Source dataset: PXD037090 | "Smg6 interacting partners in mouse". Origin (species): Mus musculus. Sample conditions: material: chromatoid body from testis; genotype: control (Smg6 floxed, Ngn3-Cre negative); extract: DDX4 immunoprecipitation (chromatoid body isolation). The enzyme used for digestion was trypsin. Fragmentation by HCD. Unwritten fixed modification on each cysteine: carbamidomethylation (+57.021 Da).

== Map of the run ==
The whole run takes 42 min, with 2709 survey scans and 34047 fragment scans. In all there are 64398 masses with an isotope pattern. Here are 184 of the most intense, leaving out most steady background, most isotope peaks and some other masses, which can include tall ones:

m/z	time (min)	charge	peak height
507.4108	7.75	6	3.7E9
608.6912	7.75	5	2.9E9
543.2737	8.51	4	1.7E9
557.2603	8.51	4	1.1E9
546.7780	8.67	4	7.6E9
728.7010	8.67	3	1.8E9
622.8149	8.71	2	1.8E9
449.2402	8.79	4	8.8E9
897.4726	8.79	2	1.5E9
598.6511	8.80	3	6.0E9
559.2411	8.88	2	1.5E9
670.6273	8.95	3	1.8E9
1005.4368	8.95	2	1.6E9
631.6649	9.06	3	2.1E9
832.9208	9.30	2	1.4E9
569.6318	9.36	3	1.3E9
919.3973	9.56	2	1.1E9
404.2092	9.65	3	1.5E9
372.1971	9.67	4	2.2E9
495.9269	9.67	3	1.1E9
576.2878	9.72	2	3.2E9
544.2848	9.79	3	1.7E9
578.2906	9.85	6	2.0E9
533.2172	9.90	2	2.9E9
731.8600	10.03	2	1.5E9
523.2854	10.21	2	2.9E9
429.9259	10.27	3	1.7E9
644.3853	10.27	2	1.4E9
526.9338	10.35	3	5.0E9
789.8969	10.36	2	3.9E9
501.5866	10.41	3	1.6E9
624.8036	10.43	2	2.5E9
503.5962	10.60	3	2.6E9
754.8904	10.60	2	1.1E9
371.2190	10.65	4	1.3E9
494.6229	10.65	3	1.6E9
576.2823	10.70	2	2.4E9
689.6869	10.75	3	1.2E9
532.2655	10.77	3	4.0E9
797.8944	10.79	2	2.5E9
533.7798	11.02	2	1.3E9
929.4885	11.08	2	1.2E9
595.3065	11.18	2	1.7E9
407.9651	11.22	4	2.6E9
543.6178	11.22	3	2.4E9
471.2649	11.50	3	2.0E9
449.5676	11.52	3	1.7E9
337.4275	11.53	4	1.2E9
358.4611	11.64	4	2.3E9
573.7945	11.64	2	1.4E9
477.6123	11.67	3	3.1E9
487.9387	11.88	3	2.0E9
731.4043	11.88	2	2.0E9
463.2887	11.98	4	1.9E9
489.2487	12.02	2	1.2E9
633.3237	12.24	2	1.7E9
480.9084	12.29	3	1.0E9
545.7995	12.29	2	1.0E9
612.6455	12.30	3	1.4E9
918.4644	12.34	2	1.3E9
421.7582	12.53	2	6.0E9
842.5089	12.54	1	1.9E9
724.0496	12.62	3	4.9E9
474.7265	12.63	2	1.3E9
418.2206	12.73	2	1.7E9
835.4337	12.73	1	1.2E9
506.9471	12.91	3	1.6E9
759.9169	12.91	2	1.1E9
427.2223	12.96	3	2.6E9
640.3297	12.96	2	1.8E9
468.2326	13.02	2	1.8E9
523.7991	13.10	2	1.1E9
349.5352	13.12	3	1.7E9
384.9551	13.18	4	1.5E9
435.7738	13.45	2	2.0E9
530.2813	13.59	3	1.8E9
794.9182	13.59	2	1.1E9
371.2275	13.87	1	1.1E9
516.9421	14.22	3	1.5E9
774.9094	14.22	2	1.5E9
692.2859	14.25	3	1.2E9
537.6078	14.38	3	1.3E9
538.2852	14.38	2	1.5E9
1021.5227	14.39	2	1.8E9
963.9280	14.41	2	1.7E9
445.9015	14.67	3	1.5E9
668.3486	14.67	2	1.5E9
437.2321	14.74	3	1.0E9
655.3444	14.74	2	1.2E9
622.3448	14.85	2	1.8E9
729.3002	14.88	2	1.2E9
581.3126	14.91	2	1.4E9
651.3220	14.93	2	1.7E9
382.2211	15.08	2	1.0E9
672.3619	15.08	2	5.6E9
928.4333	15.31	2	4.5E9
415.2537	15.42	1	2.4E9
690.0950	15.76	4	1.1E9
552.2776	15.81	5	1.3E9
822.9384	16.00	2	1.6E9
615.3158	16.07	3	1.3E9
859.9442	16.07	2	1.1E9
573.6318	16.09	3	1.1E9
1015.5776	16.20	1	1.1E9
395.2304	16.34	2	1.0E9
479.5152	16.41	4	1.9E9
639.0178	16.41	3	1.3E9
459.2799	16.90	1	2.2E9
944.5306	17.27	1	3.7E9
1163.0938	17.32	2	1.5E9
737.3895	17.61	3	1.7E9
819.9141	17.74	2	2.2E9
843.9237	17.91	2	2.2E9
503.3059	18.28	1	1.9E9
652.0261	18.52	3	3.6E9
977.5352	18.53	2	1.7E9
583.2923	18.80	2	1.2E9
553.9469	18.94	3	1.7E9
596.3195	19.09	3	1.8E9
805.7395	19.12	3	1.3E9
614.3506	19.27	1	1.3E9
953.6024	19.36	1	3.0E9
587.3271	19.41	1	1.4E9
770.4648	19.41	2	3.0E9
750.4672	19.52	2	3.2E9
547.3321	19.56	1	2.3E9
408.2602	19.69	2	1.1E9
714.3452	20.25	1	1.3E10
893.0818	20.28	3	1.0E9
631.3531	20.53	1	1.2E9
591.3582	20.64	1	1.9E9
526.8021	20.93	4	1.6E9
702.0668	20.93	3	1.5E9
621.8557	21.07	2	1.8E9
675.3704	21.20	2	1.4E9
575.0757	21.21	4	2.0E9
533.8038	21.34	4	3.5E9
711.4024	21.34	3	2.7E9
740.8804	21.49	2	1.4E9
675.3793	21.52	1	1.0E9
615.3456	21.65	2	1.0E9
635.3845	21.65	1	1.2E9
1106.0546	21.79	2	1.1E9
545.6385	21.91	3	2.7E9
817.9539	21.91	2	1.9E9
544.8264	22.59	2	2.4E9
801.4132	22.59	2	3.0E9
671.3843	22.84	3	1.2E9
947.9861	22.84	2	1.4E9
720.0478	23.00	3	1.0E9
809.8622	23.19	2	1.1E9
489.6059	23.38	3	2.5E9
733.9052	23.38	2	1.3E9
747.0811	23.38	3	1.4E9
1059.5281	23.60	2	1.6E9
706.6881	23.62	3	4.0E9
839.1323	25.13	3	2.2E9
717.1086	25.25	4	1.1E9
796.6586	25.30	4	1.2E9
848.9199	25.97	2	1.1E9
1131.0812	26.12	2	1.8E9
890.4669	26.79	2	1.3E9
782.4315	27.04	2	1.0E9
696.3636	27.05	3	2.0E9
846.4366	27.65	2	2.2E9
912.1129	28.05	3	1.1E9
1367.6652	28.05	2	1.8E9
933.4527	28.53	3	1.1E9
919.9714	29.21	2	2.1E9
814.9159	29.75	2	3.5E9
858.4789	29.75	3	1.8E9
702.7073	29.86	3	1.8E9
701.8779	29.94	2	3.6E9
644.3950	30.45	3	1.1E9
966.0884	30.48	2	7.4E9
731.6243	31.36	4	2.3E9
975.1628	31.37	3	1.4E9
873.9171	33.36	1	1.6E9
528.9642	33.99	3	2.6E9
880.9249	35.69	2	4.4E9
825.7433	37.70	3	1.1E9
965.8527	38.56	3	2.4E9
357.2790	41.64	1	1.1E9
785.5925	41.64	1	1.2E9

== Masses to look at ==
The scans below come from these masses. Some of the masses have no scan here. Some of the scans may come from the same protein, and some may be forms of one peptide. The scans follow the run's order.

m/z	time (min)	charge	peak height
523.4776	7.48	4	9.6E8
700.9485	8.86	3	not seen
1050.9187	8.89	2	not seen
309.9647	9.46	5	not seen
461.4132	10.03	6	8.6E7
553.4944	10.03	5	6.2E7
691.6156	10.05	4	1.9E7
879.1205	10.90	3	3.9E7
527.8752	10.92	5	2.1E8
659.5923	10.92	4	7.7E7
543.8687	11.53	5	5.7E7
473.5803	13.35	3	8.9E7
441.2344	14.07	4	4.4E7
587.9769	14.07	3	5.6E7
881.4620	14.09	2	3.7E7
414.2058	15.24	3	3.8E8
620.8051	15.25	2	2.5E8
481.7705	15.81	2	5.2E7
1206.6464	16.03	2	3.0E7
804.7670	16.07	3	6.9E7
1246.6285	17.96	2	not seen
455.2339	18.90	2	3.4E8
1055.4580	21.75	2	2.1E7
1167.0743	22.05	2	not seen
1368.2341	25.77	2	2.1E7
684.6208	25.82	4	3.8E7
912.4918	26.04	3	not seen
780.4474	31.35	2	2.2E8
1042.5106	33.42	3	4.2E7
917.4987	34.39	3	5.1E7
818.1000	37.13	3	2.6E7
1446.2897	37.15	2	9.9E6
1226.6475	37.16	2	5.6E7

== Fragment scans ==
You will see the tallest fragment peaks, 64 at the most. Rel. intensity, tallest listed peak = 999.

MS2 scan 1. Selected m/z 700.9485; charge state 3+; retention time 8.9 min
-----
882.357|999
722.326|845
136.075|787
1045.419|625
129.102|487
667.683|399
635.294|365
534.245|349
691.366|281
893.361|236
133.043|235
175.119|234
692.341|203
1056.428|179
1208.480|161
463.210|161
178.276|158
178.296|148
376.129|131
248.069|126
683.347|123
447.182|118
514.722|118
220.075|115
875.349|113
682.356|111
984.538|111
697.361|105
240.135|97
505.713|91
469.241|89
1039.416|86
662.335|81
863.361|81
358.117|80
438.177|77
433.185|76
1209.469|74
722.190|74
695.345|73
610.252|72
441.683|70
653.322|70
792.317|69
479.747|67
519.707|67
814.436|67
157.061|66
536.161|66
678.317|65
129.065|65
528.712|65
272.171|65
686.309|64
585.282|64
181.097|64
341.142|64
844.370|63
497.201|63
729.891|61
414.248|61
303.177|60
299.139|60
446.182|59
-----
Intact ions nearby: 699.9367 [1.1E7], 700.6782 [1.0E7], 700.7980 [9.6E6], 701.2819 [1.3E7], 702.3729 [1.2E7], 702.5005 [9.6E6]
Likeliest peptide: CSQCKQTYYCSTACQR
Match confidence: very strong
Protein: Tudor domain-containing protein 1 (Tdrd1, Q99MV1)
Fragment annotation: y1 +R 175.119; y2 +Q 303.177; y3 +C 463.210; y4 +A 534.245; y5 +T 635.294; y6 +S 722.326; y7 +C 882.357; y7++ 441.683; y8 +Y 1045.419; y9 +Y 1208.480; y13++ 863.361; b2 +CS 248.069; b3 +Q 376.129; b4 +C 536.161; b6 +KQ 792.317; b7 +T 893.361; b7++ 447.182; b8 +Y 1056.428; b8++ 528.712; b9++ +Y 610.252; y3-NH3 446.182; b3-H2O 358.117; b7-H2O 875.349; b7-H2O++ 438.177; b8-H2O++ 519.707; a1 133.043; a2 220.075; immonium Y 136.075

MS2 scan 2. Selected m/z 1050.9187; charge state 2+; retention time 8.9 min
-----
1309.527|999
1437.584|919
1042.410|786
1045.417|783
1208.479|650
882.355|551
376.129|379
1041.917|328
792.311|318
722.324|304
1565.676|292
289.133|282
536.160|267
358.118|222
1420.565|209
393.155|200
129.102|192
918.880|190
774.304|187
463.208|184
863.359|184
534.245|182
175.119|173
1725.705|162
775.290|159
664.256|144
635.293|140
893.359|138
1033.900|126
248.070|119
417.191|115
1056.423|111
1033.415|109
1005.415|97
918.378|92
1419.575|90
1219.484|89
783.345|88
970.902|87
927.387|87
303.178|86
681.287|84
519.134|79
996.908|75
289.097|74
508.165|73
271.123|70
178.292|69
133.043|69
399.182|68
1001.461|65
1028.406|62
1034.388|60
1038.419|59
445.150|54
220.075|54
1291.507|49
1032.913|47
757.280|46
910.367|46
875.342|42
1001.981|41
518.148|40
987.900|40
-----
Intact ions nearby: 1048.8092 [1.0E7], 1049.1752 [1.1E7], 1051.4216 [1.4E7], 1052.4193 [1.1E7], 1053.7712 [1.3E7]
Same neutral mass as scan 1, in a different charge state and at about the same time. Recurring here: that scan's y3, y4, y5, y6, y7, y8, y9 and y13++.
Likeliest peptide: CSQCKQTYYCSTACQR
Match confidence: very strong
Protein: Tudor domain-containing protein 1 (Tdrd1, Q99MV1)
Fragment annotation: y1 +R 175.119; y2 +Q 303.178; y3 +C 463.208; y4 +A 534.245; y5 +T 635.293; y6 +S 722.324; y7 +C 882.355; y8 +Y 1045.417; y9 +Y 1208.479; y10 +T 1309.527; y11 +Q 1437.584; y12 +K 1565.676; y12++ 783.345; y13 +C 1725.705; y13++ 863.359; y14++ +Q 927.387; y15++ +S 970.902; b2 +CS 248.070; b3 +Q 376.129; b4 +C 536.160; b5 +K 664.256; b6 +Q 792.311; b7 +T 893.359; b8 +Y 1056.423; b9 +Y 1219.484; y10-H2O 1291.507; y11-H2O 1419.575; y11-NH3 1420.565; y14-H2O++ 918.378; y14-NH3++ 918.880; b3-H2O 358.118; b4-H2O 518.148; b4-NH3 519.134; b6-H2O 774.304; b6-NH3 775.290; b7-H2O 875.342; b8-H2O 1038.419; a1 133.043; a2 220.075; a4 508.165; precursor-H2O++ 1041.917; precursor-NH3++ 1042.410; QC internal 289.097; CK internal 289.133; QCK internal 417.191

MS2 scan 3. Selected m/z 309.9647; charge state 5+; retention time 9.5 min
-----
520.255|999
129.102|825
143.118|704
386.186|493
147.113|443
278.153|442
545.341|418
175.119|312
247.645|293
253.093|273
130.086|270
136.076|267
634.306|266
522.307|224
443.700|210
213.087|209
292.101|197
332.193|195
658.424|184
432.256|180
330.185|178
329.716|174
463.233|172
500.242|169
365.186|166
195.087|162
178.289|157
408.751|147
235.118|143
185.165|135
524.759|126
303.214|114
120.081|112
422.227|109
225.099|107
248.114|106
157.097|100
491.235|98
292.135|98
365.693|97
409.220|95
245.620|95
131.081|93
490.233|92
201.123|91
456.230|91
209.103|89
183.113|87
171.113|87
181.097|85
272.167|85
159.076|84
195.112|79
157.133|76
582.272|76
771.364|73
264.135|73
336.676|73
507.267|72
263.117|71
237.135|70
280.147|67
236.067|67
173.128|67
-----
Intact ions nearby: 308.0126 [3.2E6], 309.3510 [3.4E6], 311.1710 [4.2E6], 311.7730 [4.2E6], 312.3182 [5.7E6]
Likeliest peptide: GLVLDHGARHPDMK
Match confidence: very strong
Protein: T-complex protein 1 subunit zeta (Cct6a, P80317)
Fragment annotation: y1 +K 147.113; y2 +M 278.153; y4 +PD 490.233; y4++ 245.620; y8++ 456.230; y9++ +H 524.759; y10++ +D 582.272; b2 +GL 171.113; y1-H2O 129.102; y1-NH3 130.086; a2 143.118; HGAR internal 422.227

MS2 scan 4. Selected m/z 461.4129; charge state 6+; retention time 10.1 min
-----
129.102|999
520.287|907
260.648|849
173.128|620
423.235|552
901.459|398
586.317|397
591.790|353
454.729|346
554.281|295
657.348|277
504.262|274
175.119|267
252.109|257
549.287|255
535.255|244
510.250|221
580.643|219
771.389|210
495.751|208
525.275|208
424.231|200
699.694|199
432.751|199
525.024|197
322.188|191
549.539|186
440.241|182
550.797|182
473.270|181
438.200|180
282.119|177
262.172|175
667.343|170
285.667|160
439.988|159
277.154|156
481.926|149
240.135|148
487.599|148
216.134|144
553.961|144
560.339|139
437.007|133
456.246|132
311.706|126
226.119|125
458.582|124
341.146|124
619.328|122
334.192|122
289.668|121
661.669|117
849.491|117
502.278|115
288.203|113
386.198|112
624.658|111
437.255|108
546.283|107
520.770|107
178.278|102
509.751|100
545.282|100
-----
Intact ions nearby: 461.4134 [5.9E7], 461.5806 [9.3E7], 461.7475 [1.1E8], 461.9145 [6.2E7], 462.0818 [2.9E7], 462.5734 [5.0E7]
Likeliest peptide: KESKPPPQDPLRSPVAQHNHPTFR
Match confidence: very strong
Protein: Tudor domain-containing protein 1 (Tdrd1, Q99MV1)
Fragment annotation: y1 +R 175.119; y2 +F 322.188; y3 +T 423.235; y4 +P 520.287; y4++ 260.648; y5 +H 657.348; y6 +N 771.389; y6++ 386.198; y7++ +H 454.729; y9++ +AQ 554.281; y14+++ 553.961; y15+++ +P 586.317; y16+++ +D 624.658; y17+++ +Q 667.343; y18+++ +P 699.694; b4 473.270; b5++ +P 285.667; b6++ +P 334.192; b9++ +PQD 504.262; b13+++ 487.599; y4-H2O 502.278; y8-H2O++ 509.751; b2-H2O 240.135; b4-NH3 456.246; b5-NH3++ 277.154; b9-NH3++ 495.751; SK internal 216.134; PQ internal 226.119; HN internal 252.109; PQD internal 341.146; PPQD internal 438.200

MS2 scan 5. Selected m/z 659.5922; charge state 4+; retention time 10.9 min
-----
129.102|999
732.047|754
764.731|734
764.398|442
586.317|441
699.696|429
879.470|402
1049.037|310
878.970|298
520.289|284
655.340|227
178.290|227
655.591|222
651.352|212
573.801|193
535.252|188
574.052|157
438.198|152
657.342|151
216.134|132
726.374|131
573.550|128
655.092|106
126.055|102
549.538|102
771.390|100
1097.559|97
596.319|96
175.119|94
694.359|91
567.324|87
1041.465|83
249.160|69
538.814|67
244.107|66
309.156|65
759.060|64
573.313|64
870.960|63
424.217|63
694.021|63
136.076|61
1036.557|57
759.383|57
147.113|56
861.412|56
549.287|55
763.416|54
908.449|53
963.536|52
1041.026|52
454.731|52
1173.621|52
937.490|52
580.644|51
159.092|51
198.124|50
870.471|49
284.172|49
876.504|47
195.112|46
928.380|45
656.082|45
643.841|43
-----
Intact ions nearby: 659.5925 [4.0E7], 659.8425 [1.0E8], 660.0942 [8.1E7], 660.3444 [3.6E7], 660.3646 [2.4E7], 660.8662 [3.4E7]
Relative to scan 4, this peptide measures about 128.09 Da lighter. Recurring here: that scan's y1, y4, y5, y6, y7++, y15+++ and y18+++.
Likeliest peptide: ESKPPPQDPLRSPVAQHNHPTFR
Match confidence: strong
Protein: Tudor domain-containing protein 1 (Tdrd1, Q99MV1)
Fragment annotation: y1 +R 175.119; y4 +PTF 520.289; y5 +H 657.342; y6 +N 771.390; y7 +H 908.449; y7++ 454.731; y15++ 878.970; y15+++ 586.317; y18++ +PQD 1049.037; y18+++ 699.696; y19++ +P 1097.559; y19+++ 732.047; y20++++ +P 573.550; b7 764.398; b4-H2O 424.217; b8-H2O 861.412; precursor-H2O++++ 655.092; precursor-NH3++++ 655.340; PP internal 195.112; SK-H2O internal 198.124; SK internal 216.134; PPQD internal 438.198; PPPQD internal 535.252; y20++++ isotope 573.801; y20++++ 2nd isotope 574.052; precursor-NH3++++ isotope 655.591; y15++ isotope 879.470

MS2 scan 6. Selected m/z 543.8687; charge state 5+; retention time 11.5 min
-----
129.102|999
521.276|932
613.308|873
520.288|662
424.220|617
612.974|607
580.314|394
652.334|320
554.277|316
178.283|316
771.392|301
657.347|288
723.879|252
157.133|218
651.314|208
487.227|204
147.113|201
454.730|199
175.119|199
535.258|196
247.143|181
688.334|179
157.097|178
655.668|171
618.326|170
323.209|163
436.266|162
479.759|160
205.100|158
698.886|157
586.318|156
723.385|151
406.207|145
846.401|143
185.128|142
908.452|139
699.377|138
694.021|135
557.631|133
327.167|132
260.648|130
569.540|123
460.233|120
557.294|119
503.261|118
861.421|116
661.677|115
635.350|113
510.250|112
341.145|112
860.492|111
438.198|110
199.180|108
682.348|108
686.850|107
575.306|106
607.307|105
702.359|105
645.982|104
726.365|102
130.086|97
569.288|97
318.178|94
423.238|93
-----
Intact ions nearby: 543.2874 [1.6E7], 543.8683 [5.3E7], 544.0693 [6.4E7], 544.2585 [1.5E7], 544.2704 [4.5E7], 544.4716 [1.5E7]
Relative to scan 5, the neutral mass is about 79.97 Da heavier. The peaks in common include that scan's y1, y4, y5, y6, y7 and y7++. Shifted by that mass, divided by the ion's charge: that scan's y15+++ to 612.974.
Likeliest peptide: ESKPPPQDPLRS(ph)PVAQHNHPTFR
Match confidence: moderate
Lower-ranked matches: ES(ph)KPPPQDPLRSPVAQHNHPTFR [very weak]
Positional isomers that this scan does not fully resolve.
Protein: Tudor domain-containing protein 1 (Tdrd1, Q99MV1)
Fragment annotation (top candidate): y1 +R 175.119; y3 +TF 423.238; y4 +P 520.288; y4++ 260.648; y5 +H 657.347; y6 +N 771.392; y7 +H 908.452; y7++ 454.730; y9++ +AQ 554.277; y11++ +PV 652.334; y15+++ 612.974; y16+++ +D 651.314; y3-NH3 406.207; y4-NH3 503.261; y8-NH3++ 510.250; y12-H3PO4++ 686.850; b3-H2O 327.167; b4-H2O 424.220; b5-H2O 521.276; b6-H2O 618.326; b8-H2O 861.421; KPP internal 323.209; PQD internal 341.145; PPQD internal 438.198; y15+++ isotope 613.308

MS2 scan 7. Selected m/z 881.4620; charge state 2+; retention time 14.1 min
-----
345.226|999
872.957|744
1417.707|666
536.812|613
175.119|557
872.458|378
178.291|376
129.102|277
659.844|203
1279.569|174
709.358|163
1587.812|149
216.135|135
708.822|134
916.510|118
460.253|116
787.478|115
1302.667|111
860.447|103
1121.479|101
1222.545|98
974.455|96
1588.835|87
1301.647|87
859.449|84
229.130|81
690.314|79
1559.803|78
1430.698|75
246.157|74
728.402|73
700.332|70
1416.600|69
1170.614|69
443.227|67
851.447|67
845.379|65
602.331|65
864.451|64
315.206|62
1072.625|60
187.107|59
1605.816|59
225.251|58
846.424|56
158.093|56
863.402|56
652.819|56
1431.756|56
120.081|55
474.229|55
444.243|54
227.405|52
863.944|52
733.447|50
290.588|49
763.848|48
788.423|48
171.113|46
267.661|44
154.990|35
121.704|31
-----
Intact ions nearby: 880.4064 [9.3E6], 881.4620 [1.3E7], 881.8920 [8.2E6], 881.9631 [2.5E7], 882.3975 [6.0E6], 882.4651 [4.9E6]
Likeliest peptide: VSKEMDRETLIDVAR
Match confidence: very strong
Protein: T-complex protein 1 subunit zeta (Cct6a, P80317)
Fragment annotation: y1 +R 175.119; y2 +A 246.157; y3 +V 345.226; y4 +D 460.253; y7 +TLI 787.478; y8 +E 916.510; y9 +R 1072.625; y9++ 536.812; y11++ +MD 659.844; y13++ +KE 788.423; b2 +VS 187.107; b3 +K 315.206; b4 +E 444.243; b6 +MD 690.314; b7 +R 846.424; b11 1302.667; b12 +D 1417.707; b12++ 709.358; b14 +VA 1587.812; y1-NH3 158.093; y2-NH3 229.130; y4-NH3 443.227; y10-NH3 1170.614; y11-NH3 1301.647; y12-NH3 1430.698; precursor-H2O++ 872.458; precursor-NH3++ 872.957; VA internal 171.113; SK internal 216.135

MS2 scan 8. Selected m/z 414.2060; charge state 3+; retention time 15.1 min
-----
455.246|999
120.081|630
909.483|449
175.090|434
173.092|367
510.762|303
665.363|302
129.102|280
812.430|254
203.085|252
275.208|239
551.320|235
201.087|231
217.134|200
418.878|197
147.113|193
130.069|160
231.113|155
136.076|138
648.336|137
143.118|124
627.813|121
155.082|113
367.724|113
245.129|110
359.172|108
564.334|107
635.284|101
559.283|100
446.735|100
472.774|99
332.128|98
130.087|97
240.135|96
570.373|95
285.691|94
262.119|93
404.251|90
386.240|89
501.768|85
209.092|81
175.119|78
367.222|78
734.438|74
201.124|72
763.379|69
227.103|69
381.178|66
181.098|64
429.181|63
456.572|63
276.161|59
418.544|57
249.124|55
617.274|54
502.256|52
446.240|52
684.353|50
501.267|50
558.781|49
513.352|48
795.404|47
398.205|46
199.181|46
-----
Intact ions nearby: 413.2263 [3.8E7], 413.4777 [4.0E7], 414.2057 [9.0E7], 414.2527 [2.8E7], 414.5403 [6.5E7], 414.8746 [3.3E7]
Likeliest peptide: MAEPFNFEKK
Match confidence: very strong
Protein: Tudor domain-containing protein 1 (Tdrd1, Q99MV1)
Fragment annotation: y1 +K 147.113; y2 +K 275.208; y3 +E 404.251; y4 +F 551.320; y4++ 276.161; y5 +N 665.363; y6 +F 812.430; y7 +P 909.483; y7++ 455.246; b2 +MA 203.085; b3 +E 332.128; b4 +P 429.181; y1-H2O 129.102; y1-NH3 130.087; y3-H2O 386.240; y5-NH3 648.336; y6-NH3 795.404; y6-NH3++ 398.205; y7-H2O++ 446.240; y7-NH3++ 446.735; y8-H2O++ 510.762; a2 175.090; AE-CO internal 173.092; AE internal 201.087; EP-H2O internal 209.092; PF-CO internal 217.134; EP internal 227.103; PF internal 245.129; FN internal 262.119; PFN internal 359.172; PFNFE internal 635.284; PFNFEK internal 763.379; immonium F 120.081

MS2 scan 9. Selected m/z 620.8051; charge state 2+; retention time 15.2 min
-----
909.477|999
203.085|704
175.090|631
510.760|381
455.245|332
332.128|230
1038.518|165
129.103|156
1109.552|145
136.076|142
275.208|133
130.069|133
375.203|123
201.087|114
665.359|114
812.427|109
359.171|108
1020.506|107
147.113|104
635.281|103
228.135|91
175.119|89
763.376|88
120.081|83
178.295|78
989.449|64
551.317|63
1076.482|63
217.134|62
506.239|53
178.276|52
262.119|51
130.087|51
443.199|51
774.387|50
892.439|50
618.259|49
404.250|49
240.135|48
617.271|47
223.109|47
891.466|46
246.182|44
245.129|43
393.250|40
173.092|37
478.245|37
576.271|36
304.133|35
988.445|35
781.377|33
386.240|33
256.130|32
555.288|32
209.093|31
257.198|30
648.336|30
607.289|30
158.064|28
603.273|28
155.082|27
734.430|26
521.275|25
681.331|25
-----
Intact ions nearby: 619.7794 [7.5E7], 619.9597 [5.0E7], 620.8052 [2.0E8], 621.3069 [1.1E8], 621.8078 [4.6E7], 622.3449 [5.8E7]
The same neutral mass as scan 8, at another charge and at about the same time. Recurring here: that scan's y1, y2, y3, y4, y5, y6, y7 and y7++.
Likeliest peptide: MAEPFNFEKK
Match confidence: very strong
Protein: Tudor domain-containing protein 1 (Tdrd1, Q99MV1)
Fragment annotation: y1 +K 147.113; y2 +K 275.208; y3 +E 404.250; y4 +F 551.317; y5 +N 665.359; y6 +F 812.427; y7 +P 909.477; y7++ 455.245; y8 +E 1038.518; y9 +A 1109.552; y9++ 555.288; b2 +MA 203.085; b3 +E 332.128; y1-H2O 129.103; y1-NH3 130.087; y2-H2O 257.198; y3-H2O 386.240; y5-NH3 648.336; y7-H2O 891.466; y7-NH3 892.439; y8-H2O 1020.506; y8-H2O++ 510.760; b9-H2O 1076.482; a2 175.090; a3 304.133; AE-CO internal 173.092; AE internal 201.087; PF-CO internal 217.134; PF internal 245.129; FN internal 262.119; PFN internal 359.171; PFNF internal 506.239; PFNFE internal 635.281; PFNFEK internal 763.376; immonium F 120.081

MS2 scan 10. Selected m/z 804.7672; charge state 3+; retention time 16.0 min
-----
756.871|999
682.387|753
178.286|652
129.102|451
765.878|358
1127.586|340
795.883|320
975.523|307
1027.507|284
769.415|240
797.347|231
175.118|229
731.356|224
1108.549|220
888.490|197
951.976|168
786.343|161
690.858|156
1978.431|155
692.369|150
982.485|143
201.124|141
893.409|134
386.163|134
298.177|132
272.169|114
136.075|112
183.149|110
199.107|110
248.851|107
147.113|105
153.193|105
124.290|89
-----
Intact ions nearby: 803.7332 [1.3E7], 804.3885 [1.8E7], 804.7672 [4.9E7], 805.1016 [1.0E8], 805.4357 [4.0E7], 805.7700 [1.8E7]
Likeliest peptide: KPPPTGNPVSPLSLGNSSPPNQVK
Match confidence: strong
Protein: Tudor domain-containing protein 1 (Tdrd1, Q99MV1)
Fragment annotation: y1 +K 147.113; y6 682.387; y7 +S 769.415; y10 +GNS 1027.507; b7 692.369; b9 +PV 888.490; b10 +S 975.523; y1-H2O 129.102; SPL internal 298.177; NSSP internal 386.163

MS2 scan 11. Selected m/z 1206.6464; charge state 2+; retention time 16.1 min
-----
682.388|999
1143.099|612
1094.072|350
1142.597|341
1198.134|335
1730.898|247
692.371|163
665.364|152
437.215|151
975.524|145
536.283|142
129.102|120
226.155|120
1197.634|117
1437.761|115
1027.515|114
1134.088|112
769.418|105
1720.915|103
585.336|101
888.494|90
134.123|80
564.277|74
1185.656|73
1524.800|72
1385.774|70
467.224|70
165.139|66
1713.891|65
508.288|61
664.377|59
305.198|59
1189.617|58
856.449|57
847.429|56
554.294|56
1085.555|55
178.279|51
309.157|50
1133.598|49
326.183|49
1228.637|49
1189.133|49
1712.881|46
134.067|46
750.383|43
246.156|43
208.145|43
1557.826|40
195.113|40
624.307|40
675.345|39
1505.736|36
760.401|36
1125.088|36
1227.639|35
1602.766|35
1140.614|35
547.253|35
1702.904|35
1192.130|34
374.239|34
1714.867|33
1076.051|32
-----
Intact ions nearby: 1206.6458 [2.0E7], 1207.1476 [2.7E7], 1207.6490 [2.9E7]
The same neutral mass as scan 10, in a different charge state and at about the same time. Recurring here: that scan's b7, b9, b10, y6, y7 and y10.
Likeliest peptide: KPPPTGNPVSPLSLGNSSPPNQVK
Match confidence: very strong
Protein: Tudor domain-containing protein 1 (Tdrd1, Q99MV1)
Fragment annotation: y3 +QVK 374.239; y5 +PN 585.336; y6 +P 682.388; y7 +S 769.418; y8 +S 856.449; y10 +GN 1027.515; y12 +SL 1227.639; y14 +PL 1437.761; y15 +S 1524.800; y17 +PV 1720.915; y22++ 1094.072; y23++ +P 1142.597; b2 +KP 226.155; b7 692.371; b9 +PV 888.494; b10 +S 975.524; b12 +PL 1185.656; b14 +SL 1385.774; b18 1730.898; b23++ 1133.598; y1-H2O 129.102; y6-NH3 665.364; y17-H2O 1702.904; y22-NH3++ 1085.555; y23-NH3++ 1134.088; b2-H2O 208.145; b3-H2O 305.198; b7-NH3 675.345; b18-H2O 1712.881; b18-NH3 1713.891; b23-NH3++ 1125.088; a7 664.377; precursor-H2O++ 1197.634; precursor-NH3++ 1198.134; PP internal 195.113; PPN internal 309.157; PPNQ internal 437.215; PPTGN internal 467.224; PPNQV internal 536.283; PPPTGN internal 564.277; y23++ isotope 1143.099; y12 isotope 1228.637

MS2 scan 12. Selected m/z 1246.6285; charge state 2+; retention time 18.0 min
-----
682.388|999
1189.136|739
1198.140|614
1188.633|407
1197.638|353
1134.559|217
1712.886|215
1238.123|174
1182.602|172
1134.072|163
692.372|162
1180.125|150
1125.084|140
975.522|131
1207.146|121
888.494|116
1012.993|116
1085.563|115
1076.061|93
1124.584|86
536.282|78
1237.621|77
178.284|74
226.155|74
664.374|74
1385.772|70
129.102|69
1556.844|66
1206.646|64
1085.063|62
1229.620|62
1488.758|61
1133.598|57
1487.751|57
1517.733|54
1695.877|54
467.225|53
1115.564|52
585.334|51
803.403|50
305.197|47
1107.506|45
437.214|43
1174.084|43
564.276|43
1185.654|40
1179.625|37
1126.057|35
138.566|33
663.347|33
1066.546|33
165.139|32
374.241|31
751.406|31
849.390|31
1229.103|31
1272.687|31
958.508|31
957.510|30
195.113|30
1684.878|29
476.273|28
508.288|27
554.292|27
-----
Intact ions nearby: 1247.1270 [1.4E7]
Relative to scan 10, this peptide measures about 79.96 Da heavier. Recurring here: scan 10's b7, b9, b10 and y6. Shifted by that mass: scan 10's y7 to 849.390.
Likeliest peptide: KPPPTGNPVSPLSLGNSS(ph)PPNQVK
Match confidence: very strong
Protein: Tudor domain-containing protein 1 (Tdrd1, Q99MV1)
Fragment annotation: y3 +QVK 374.241; y5 +PN 585.334; y6 +P 682.388; y7 +S(ph) 849.390; y14 1517.733; y22++ 1134.072; y23++ +P 1182.602; b2 +KP 226.155; b7 692.372; b9 +PV 888.494; b10 +S 975.522; b12 +PL 1185.654; b13 +S 1272.687; b14 +L 1385.772; b16 +GN 1556.844; y1-H2O 129.102; y7-H3PO4 751.406; y22-H3PO4++ 1085.063; y23-H3PO4++ 1133.598; y23-NH3++ 1174.084; b3-H2O 305.197; b10-H2O 957.510; b10-NH3 958.508; b18-H3PO4 1712.886; b23-H3PO4++ 1124.584; a7 664.374; precursor-H3PO4++ 1197.638; precursor-H2O++ 1237.621; precursor-NH3++ 1238.123; PP internal 195.113; PPNQ internal 437.214; PPTGN internal 467.225; PPNQV internal 536.282; PPPTGN internal 564.276; y22-H3PO4++ isotope 1085.563; b23-H3PO4++ isotope 1125.084; precursor-H3PO4++ isotope 1198.140

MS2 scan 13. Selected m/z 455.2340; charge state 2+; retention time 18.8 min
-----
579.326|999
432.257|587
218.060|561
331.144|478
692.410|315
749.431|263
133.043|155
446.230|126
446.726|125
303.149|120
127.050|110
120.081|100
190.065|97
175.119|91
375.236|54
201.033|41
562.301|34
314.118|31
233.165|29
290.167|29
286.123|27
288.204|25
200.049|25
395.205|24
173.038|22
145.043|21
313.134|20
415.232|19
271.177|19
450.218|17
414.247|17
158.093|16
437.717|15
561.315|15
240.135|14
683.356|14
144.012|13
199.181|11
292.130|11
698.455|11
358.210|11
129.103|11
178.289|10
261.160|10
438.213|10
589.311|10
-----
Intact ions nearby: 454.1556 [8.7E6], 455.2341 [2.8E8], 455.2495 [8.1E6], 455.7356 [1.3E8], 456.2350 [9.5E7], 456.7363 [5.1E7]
Likeliest peptide: CGLFGSLR
Match confidence: very strong
Protein: Tudor domain-containing protein 1 (Tdrd1, Q99MV1)
Fragment annotation: y1 +R 175.119; y2 +L 288.204; y3 +S 375.236; y4 +G 432.257; y5 +F 579.326; y5++ 290.167; y6 +L 692.410; y7 +G 749.431; b2 +CG 218.060; b3 +L 331.144; y1-NH3 158.093; y2-NH3 271.177; y3-NH3 358.210; y4-H2O 414.247; y4-NH3 415.232; y5-H2O 561.315; y5-NH3 562.301; b2-H2O 200.049; b3-H2O 313.134; a1 133.043; a2 190.065; a3 303.149; precursor-H2O++ 446.230; precursor-NH3++ 446.726; LF-CO internal 233.165; LF internal 261.160; FGS internal 292.130; immonium F 120.081

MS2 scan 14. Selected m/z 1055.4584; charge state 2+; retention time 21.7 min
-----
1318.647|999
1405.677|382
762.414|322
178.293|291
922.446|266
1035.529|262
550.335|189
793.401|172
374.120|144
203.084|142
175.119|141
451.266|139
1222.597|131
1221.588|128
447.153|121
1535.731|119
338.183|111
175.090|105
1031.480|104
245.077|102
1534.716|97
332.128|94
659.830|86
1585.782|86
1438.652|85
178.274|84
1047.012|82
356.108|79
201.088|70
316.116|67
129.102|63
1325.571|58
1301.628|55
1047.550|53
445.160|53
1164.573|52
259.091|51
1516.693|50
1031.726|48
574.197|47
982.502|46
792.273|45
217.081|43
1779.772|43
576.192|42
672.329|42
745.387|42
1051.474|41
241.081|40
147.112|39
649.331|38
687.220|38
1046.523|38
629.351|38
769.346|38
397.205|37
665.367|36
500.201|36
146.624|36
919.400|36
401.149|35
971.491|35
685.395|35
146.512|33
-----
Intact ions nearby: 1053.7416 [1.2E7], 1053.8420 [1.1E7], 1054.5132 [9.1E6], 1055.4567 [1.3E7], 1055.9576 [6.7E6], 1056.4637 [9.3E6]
Likeliest peptide: MAEDEESPGELCPDVLYR
Match confidence: very strong
Protein: Protein misato homolog 1 (Msto1, Q2YDW2)
Fragment annotation: y1 +R 175.119; y2 +Y 338.183; y3 +L 451.266; y4 +V 550.335; y5 +D 665.367; y6 +P 762.414; y7 +C 922.446; y8 +L 1035.529; y9 +E 1164.573; y10 +G 1221.588; y11 +P 1318.647; y11++ 659.830; y12 +S 1405.677; y13 +E 1534.716; b2 +MA 203.084; b3 +E 332.128; b4 +D 447.153; b5 +E 576.192; b7 +ES 792.273; y6-NH3 745.387; y11-NH3 1301.628; a2 175.090; AE internal 201.088; ES internal 217.081; EE-H2O internal 241.081; ED internal 245.077; EE internal 259.091; AED internal 316.116; EDE-H2O internal 356.108; EDE internal 374.120; PGEL internal 397.205; AEDE internal 445.160; y10 isotope 1222.597; y13 isotope 1535.731

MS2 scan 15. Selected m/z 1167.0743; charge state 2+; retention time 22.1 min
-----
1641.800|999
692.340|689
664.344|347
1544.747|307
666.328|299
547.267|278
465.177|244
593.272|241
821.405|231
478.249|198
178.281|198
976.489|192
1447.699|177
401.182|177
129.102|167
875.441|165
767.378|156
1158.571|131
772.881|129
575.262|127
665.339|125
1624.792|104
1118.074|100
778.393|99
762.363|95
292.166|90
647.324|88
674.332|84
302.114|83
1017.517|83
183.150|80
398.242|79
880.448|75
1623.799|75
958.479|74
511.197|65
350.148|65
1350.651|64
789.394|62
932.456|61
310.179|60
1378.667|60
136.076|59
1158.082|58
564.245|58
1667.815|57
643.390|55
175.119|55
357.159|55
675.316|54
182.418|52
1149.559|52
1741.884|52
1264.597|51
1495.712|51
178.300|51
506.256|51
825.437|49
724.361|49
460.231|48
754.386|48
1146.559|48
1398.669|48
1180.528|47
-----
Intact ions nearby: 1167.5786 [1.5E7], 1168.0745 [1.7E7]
Likeliest peptide: KYWDVPPPGFEHITPMQYK
Match confidence: very strong
Protein: Splicing factor U2AF 65 kDa subunit (U2af2, P26369)
Fragment annotation: y2 +YK 310.179; y5 +PMQ 666.328; y6 +T 767.378; y7 +I 880.448; y8 +H 1017.517; y9 +E 1146.559; y10++ +F 647.324; y11 +G 1350.651; y12 +P 1447.699; y12++ 724.361; y13 +P 1544.747; y13++ 772.881; y14 +P 1641.800; y14++ 821.405; b2 +KY 292.166; b3 +W 478.249; b4 +D 593.272; b5 +V 692.340; b6 +P 789.394; b14 1667.815; y1-H2O 129.102; y14-H2O 1623.799; y14-NH3 1624.792; b3-H2O 460.231; b4-H2O 575.262; b5-H2O 674.332; b5-NH3 675.316; a5 664.344; precursor-H2O++ 1158.082; precursor-NH3++ 1158.571; WD internal 302.114; YW internal 350.148; PMQ internal 357.159; WDV internal 401.182; YWD internal 465.177; YWDV internal 564.245; immonium Y 136.076

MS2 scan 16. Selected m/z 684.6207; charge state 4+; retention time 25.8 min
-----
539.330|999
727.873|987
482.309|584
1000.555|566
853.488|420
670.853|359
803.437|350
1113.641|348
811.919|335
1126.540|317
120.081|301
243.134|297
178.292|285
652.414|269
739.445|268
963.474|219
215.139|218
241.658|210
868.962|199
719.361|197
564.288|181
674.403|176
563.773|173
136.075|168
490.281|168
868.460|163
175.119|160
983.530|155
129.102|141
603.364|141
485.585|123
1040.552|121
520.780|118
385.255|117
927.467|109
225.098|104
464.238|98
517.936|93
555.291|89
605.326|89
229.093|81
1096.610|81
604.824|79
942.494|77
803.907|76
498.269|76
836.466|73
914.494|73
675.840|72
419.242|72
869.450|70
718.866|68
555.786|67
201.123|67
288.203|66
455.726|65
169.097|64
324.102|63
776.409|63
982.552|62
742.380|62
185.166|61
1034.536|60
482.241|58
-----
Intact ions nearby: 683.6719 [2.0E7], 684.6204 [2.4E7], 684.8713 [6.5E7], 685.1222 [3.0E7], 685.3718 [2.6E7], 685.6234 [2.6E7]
Likeliest peptide: SHKLFENALSVNNPALFNSLGPPLR
Match confidence: very strong
Protein: Tudor domain-containing protein 1 (Tdrd1, Q99MV1)
Fragment annotation: y1 +R 175.119; y2 +L 288.203; y3 +P 385.255; y4 +P 482.309; y4++ 241.658; y5 +G 539.330; y6 +L 652.414; y7 +S 739.445; y8 +N 853.488; y9 +F 1000.555; y10 +L 1113.641; b2 +SH 225.098; b8 927.467; b8++ 464.238; b9 +L 1040.552; b9++ 520.780; b12++ +SVN 670.853; b13++ +N 727.873; b13+++ 485.585; b14+++ +P 517.936; b15++ +A 811.919; b16++ +L 868.460; y8-NH3 836.466; y9-H2O 982.552; y9-NH3 983.530; y10-NH3 1096.610; b8-NH3++ 455.726; b10-H2O++ 555.291; b10-NH3++ 555.786; b11-H2O++ 604.824; b13-H2O++ 718.866; b13-NH3++ 719.361; PA internal 169.097; LS internal 201.123; NN internal 229.093; immonium F 120.081; b11-H2O++ isotope 605.326; b16++ isotope 868.962

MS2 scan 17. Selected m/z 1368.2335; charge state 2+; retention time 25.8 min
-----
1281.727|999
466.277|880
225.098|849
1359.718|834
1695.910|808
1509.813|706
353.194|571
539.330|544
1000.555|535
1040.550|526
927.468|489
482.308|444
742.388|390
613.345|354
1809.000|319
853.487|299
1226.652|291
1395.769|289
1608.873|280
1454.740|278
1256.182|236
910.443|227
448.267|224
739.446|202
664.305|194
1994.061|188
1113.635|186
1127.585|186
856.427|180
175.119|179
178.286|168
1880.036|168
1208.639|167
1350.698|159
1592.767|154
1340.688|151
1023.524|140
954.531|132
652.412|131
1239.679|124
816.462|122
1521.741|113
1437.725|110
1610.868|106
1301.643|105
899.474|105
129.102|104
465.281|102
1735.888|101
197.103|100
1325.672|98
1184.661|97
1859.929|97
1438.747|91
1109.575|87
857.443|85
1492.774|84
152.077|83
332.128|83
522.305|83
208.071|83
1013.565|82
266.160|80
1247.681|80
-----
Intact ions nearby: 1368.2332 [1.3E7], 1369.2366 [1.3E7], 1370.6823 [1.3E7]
Same neutral mass as scan 16, in a different charge state and at about the same time. The peaks in common include that scan's y1, y4, y5, y6, y7, y8, y9 and y10.
Likeliest peptide: SHKLFENALSVNNPALFNSLGPPLR
Match confidence: very strong
Protein: Tudor domain-containing protein 1 (Tdrd1, Q99MV1)
Fragment annotation: y1 +R 175.119; y4 +PPL 482.308; y5 +G 539.330; y6 +L 652.412; y7 +S 739.446; y8 +N 853.487; y9 +F 1000.555; y10 +L 1113.635; y11 +A 1184.661; y12 +P 1281.727; y13 +N 1395.769; y14 +N 1509.813; y15 +V 1608.873; y16 +S 1695.910; y17 +L 1809.000; y18 +A 1880.036; y19 +N 1994.061; y23++ 1256.182; b2 +SH 225.098; b3 +K 353.194; b4 +L 466.277; b5 +F 613.345; b6 +E 742.388; b7 +N 856.427; b8 +A 927.468; b9 +L 1040.550; b10 +S 1127.585; b11 +V 1226.652; b12 +N 1340.688; b13 +N 1454.740; b16 +PAL 1735.888; y4-NH3 465.281; y5-NH3 522.305; y14-NH3 1492.774; y23-NH3++ 1247.681; b4-H2O 448.267; b8-NH3 910.443; b9-NH3 1023.524; b10-H2O 1109.575; b11-H2O 1208.639; b13-NH3 1437.725; a2 197.103; a8 899.474; precursor-NH3++ 1359.718; HK internal 266.160

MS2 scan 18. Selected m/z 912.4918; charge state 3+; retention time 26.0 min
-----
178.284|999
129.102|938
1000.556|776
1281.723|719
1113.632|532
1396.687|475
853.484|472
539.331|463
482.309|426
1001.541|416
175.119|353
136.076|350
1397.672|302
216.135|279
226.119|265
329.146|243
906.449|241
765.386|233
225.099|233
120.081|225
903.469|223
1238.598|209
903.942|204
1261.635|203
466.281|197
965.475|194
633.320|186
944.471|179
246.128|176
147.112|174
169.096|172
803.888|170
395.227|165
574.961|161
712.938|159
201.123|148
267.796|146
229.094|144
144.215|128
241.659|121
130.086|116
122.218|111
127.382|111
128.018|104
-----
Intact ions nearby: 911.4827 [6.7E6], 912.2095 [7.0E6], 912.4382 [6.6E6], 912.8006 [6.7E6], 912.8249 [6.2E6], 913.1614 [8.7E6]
Same neutral mass as scan 16, in a different charge state and at about the same time. Shared peaks include scan 16's b2, y1, y4, y4++, y5, y8, y9 and y10.
Likeliest peptide: SHKLFENALSVNNPALFNSLGPPLR
Match confidence: strong
Protein: Tudor domain-containing protein 1 (Tdrd1, Q99MV1)
Fragment annotation: y1 +R 175.119; y4 +PPL 482.309; y4++ 241.659; y5 +G 539.331; y8 +NSL 853.484; y9 +F 1000.556; y10 +L 1113.632; y12 +PA 1281.723; b2 +SH 225.099; b4 +KL 466.281; immonium F 120.081

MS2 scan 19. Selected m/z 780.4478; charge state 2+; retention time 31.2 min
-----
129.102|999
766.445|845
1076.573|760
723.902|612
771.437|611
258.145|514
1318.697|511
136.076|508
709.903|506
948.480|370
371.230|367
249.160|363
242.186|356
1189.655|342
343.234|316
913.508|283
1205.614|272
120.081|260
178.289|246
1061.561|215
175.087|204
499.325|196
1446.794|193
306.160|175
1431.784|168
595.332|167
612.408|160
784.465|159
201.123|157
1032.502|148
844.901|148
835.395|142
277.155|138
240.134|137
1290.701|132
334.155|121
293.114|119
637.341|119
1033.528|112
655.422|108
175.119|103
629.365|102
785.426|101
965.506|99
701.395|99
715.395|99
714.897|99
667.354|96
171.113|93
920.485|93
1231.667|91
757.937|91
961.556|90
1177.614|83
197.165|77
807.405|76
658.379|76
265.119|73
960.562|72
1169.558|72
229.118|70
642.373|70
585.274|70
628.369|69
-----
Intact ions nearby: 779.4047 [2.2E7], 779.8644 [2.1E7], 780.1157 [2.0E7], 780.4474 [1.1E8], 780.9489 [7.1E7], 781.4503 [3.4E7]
Likeliest peptide: KELLKQLYPSGQR
Match confidence: very strong
Protein: Malonate--CoA ligase ACSF3, mitochondrial (Acsf3, Q3URE1)
Fragment annotation: y1 +R 175.119; y8 948.480; y9 +K 1076.573; y10 +L 1189.655; y10++ 595.332; y12 +EL 1431.784; b2 +KE 258.145; b3 +L 371.230; b5 +LK 612.408; b11++ 629.365; b2-H2O 240.134; a3 343.234; precursor-H2O++ 771.437; immonium Y 136.076

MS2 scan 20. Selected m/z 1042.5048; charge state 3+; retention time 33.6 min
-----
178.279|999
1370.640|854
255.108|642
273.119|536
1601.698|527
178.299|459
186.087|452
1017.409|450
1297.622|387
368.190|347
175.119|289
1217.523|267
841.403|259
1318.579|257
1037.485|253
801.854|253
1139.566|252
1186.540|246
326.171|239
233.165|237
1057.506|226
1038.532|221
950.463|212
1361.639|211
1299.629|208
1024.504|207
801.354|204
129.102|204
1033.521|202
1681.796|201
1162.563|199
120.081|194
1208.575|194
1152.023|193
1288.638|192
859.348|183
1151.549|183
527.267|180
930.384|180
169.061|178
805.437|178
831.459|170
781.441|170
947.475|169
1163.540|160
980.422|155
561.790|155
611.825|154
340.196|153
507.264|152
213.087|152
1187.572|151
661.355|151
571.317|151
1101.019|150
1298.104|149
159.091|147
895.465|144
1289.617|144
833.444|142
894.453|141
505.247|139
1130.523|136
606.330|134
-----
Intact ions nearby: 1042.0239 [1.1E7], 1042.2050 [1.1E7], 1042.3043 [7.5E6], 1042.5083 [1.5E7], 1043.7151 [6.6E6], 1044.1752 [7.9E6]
Likeliest peptide: GQSLPDILTQLGEATPWTSLSACGDSAGHR
Match confidence: very strong
Protein: Protein misato homolog 1 (Msto1, Q2YDW2)
Fragment annotation: y1 +R 175.119; y5 527.267; y8 +CGD 859.348; y9 +A 930.384; y10 +S 1017.409; y11 +L 1130.523; y12 +S 1217.523; y13 +T 1318.579; y15 +PW 1601.698; y15++ 801.354; y19++ 980.422; y21++ +QL 1101.019; y22++ +T 1151.549; y26++ 1370.640; b2 +GQ 186.087; b3 +S 273.119; y26-H2O++ 1361.639; b2-NH3 169.061; b3-H2O 255.108; b4-H2O 368.190; PD internal 213.087; LPD internal 326.171; immonium W 159.091; y15++ isotope 801.854

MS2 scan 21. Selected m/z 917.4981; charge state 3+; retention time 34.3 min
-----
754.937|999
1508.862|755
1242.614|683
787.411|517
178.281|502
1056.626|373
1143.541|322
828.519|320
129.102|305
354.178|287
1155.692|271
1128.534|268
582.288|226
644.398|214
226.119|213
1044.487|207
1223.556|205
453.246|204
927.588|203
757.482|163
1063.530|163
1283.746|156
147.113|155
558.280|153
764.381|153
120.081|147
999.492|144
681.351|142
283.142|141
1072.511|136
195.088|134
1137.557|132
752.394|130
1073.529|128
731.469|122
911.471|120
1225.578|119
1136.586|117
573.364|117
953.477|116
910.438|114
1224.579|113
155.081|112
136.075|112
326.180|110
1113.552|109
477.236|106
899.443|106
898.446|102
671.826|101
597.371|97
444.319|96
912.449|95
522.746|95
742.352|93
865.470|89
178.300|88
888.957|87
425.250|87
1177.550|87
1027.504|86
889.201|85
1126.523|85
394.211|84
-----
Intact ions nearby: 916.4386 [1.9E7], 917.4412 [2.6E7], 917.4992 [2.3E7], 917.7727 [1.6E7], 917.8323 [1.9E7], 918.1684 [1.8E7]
Likeliest peptide: AVKNAIDDGCVVPGAGAVEVALAEALIK
Match confidence: very strong
Protein: T-complex protein 1 subunit zeta (Cct6a, P80317)
Fragment annotation: y1 +K 147.113; y4 +ALI 444.319; y5 +E 573.364; y6 +A 644.398; y7 +L 757.482; y8 +A 828.519; y9 +V 927.588; y10 +E 1056.626; y11 +V 1155.692; y13 +GA 1283.746; y16 +PGA 1508.862; y16++ 754.937; b6 597.371; b10 1044.487; b10++ 522.746; b11 +V 1143.541; b12 +V 1242.614; b19++ 912.449; y1-H2O 129.102; b11-NH3 1126.523; b12-NH3 1225.578; b20-NH3++ 953.477; PG internal 155.081; PGA internal 226.119; PGAG internal 283.142; PGAGA internal 354.178; PGAGAV internal 453.246

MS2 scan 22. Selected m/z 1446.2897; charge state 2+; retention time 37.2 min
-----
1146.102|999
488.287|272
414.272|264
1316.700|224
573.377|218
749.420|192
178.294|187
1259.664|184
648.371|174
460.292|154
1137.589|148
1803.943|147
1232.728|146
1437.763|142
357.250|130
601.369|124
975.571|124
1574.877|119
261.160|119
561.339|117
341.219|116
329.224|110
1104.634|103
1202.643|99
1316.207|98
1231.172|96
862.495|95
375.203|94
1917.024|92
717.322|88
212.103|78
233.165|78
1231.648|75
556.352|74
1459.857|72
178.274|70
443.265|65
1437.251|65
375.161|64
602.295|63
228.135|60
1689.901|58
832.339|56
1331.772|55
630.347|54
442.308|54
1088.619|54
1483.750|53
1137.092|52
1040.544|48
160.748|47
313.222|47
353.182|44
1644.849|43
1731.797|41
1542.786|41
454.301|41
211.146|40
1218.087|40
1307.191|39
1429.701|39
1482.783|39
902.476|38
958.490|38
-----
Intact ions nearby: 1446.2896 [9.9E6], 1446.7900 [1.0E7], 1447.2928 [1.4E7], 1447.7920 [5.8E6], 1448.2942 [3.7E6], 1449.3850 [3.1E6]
Likeliest peptide: LFIGGLPNYLNDDQVKELLTSFGPLK
Match confidence: strong
Protein: Splicing factor U2AF 65 kDa subunit (U2af2, P26369)
Fragment annotation: y3 +PLK 357.250; y4 +G 414.272; y5 +F 561.339; y6 +S 648.371; y7 +T 749.420; y8 +L 862.495; y9 +L 975.571; y10 +E 1104.634; y11 +K 1232.728; y12 +V 1331.772; y13 +Q 1459.857; y14 +D 1574.877; y15 +D 1689.901; y16 +N 1803.943; y16++ 902.476; y17 +L 1917.024; y18++ +Y 1040.544; y20++ +PN 1146.102; y22++ +GL 1231.172; y23++ +G 1259.664; y24++ +I 1316.207; b2 +LF 261.160; b5 +IGG 488.287; b6 +L 601.369; b10 1088.619; b11 +N 1202.643; b24++ 1316.700; y20-H2O++ 1137.092; y20-NH3++ 1137.589; y24-H2O++ 1307.191; b9-NH3 958.490; b14-H2O 1542.786; a2 233.165; a5 460.292; a6 573.377; precursor-H2O++ 1437.251; precursor-NH3++ 1437.763; LP internal 211.146; PN internal 212.103; LN internal 228.135; IGGL internal 341.219; FIGG internal 375.203; PNYLN internal 602.295; PNYLND internal 717.322

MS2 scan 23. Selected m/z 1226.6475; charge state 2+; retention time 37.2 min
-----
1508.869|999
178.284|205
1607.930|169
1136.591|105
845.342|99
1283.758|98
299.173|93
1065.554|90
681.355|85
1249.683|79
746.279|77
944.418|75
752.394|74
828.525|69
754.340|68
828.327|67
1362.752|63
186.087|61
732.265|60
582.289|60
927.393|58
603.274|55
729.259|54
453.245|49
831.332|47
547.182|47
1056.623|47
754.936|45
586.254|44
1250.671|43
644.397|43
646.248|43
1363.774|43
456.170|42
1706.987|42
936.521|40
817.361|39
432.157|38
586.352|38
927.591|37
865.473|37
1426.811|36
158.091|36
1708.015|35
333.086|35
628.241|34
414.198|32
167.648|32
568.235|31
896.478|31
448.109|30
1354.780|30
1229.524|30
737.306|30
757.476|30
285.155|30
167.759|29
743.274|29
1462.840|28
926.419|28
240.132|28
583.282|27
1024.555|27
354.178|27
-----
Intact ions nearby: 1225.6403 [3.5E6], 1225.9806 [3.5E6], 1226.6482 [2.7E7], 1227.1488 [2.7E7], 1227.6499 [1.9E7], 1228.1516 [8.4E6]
Against scan 21, this peptide measures about 298.19 Da lighter. Shared peaks include that scan's y6, y7, y8, y9, y10, y13, y16 and y16++. Moved by the same mass: that scan's b6 to 299.173 (b3 here), b10 to 746.279 (b7 here), b11 to 845.342 (b8 here), b12 to 944.418 (b9 here).
Likeliest peptide: NAIDDGCVVPGAGAVEVALAEALIK
Match confidence: strong
Protein: T-complex protein 1 subunit zeta (Cct6a, P80317)
Fragment annotation: y6 644.397; y7 +L 757.476; y8 +A 828.525; y9 +V 927.591; y10 +E 1056.623; y13 +GAV 1283.758; y14 +A 1354.780; y16 +PG 1508.869; y16++ 754.936; y17 +V 1607.930; y18 +V 1706.987; b2 +NA 186.087; b3 +I 299.173; b4 +D 414.198; b6 +DG 586.254; b7 +C 746.279; b8 +V 845.342; b9 +V 944.418; b6-H2O 568.235; b7-NH3 729.259; b8-NH3 828.327; b9-H2O 926.419; b9-NH3 927.393; a2 158.091; DGC internal 333.086; PGAGA internal 354.178; DGCV internal 432.157; PGAGAV internal 453.245

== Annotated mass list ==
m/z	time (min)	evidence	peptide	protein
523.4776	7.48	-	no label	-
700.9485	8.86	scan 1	CSQCKQTYYCSTACQR	Tdrd1
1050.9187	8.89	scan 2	CSQCKQTYYCSTACQR	Tdrd1
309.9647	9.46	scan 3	GLVLDHGARHPDMK	Cct6a
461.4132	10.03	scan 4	KESKPPPQDPLRSPVAQHNHPTFR	Tdrd1
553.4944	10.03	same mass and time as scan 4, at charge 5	KESKPPPQDPLRSPVAQHNHPTFR	Tdrd1
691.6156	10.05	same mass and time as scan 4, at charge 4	KESKPPPQDPLRSPVAQHNHPTFR	Tdrd1
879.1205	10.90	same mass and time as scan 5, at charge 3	ESKPPPQDPLRSPVAQHNHPTFR	Tdrd1
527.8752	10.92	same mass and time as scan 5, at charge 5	ESKPPPQDPLRSPVAQHNHPTFR	Tdrd1
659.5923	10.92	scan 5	ESKPPPQDPLRSPVAQHNHPTFR	Tdrd1
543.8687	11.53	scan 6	ESKPPPQDPLRS(ph)PVAQHNHPTFR (site uncertain)	Tdrd1
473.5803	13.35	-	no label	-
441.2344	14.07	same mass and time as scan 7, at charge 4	VSKEMDRETLIDVAR	Cct6a
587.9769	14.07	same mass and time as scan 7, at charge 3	VSKEMDRETLIDVAR	Cct6a
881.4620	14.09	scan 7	VSKEMDRETLIDVAR	Cct6a
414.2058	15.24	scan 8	MAEPFNFEKK	Tdrd1
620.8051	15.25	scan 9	MAEPFNFEKK	Tdrd1
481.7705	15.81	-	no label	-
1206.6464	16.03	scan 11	KPPPTGNPVSPLSLGNSSPPNQVK	Tdrd1
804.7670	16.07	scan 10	KPPPTGNPVSPLSLGNSSPPNQVK	Tdrd1
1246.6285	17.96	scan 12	KPPPTGNPVSPLSLGNSS(ph)PPNQVK	Tdrd1
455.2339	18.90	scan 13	CGLFGSLR	Tdrd1
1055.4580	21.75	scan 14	MAEDEESPGELCPDVLYR	Msto1
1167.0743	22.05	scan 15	KYWDVPPPGFEHITPMQYK	U2af2
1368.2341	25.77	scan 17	SHKLFENALSVNNPALFNSLGPPLR	Tdrd1
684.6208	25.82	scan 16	SHKLFENALSVNNPALFNSLGPPLR	Tdrd1
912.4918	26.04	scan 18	SHKLFENALSVNNPALFNSLGPPLR	Tdrd1
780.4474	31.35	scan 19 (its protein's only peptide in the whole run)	KELLKQLYPSGQR	Acsf3 (rests on one peptide)
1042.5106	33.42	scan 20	GQSLPDILTQLGEATPWTSLSACGDSAGHR	Msto1
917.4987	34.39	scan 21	AVKNAIDDGCVVPGAGAVEVALAEALIK	Cct6a
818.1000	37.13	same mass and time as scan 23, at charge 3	NAIDDGCVVPGAGAVEVALAEALIK	Cct6a
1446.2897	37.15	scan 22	LFIGGLPNYLNDDQVKELLTSFGPLK	U2af2
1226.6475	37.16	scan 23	NAIDDGCVVPGAGAVEVALAEALIK	Cct6a

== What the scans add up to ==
- Scans 1, 2, 4, 5, 6, 8, 9, 10, 11, 12, 13, 16, 17 and 18: 7 peptides of Tudor domain-containing protein 1 (Tdrd1, Q99MV1). These scans cover residues 14-46, 97-120, 135-159 and 166-189 of its 1172 residues.
- Scans 3, 7, 21 and 23: 4 peptides of T-complex protein 1 subunit zeta (Cct6a, P80317). These scans cover residues 139-153, 209-222 and 397-424 of its 531 residues.
- Scans 14 and 20: 2 peptides of Protein misato homolog 1 (Msto1, Q2YDW2). These scans cover residues 35-52 and 367-396 of its 556 residues.
- Scans 15 and 22: 2 peptides of Splicing factor U2AF 65 kDa subunit (U2af2, P26369). These scans cover residues 90-108 and 261-286 of its 475 residues.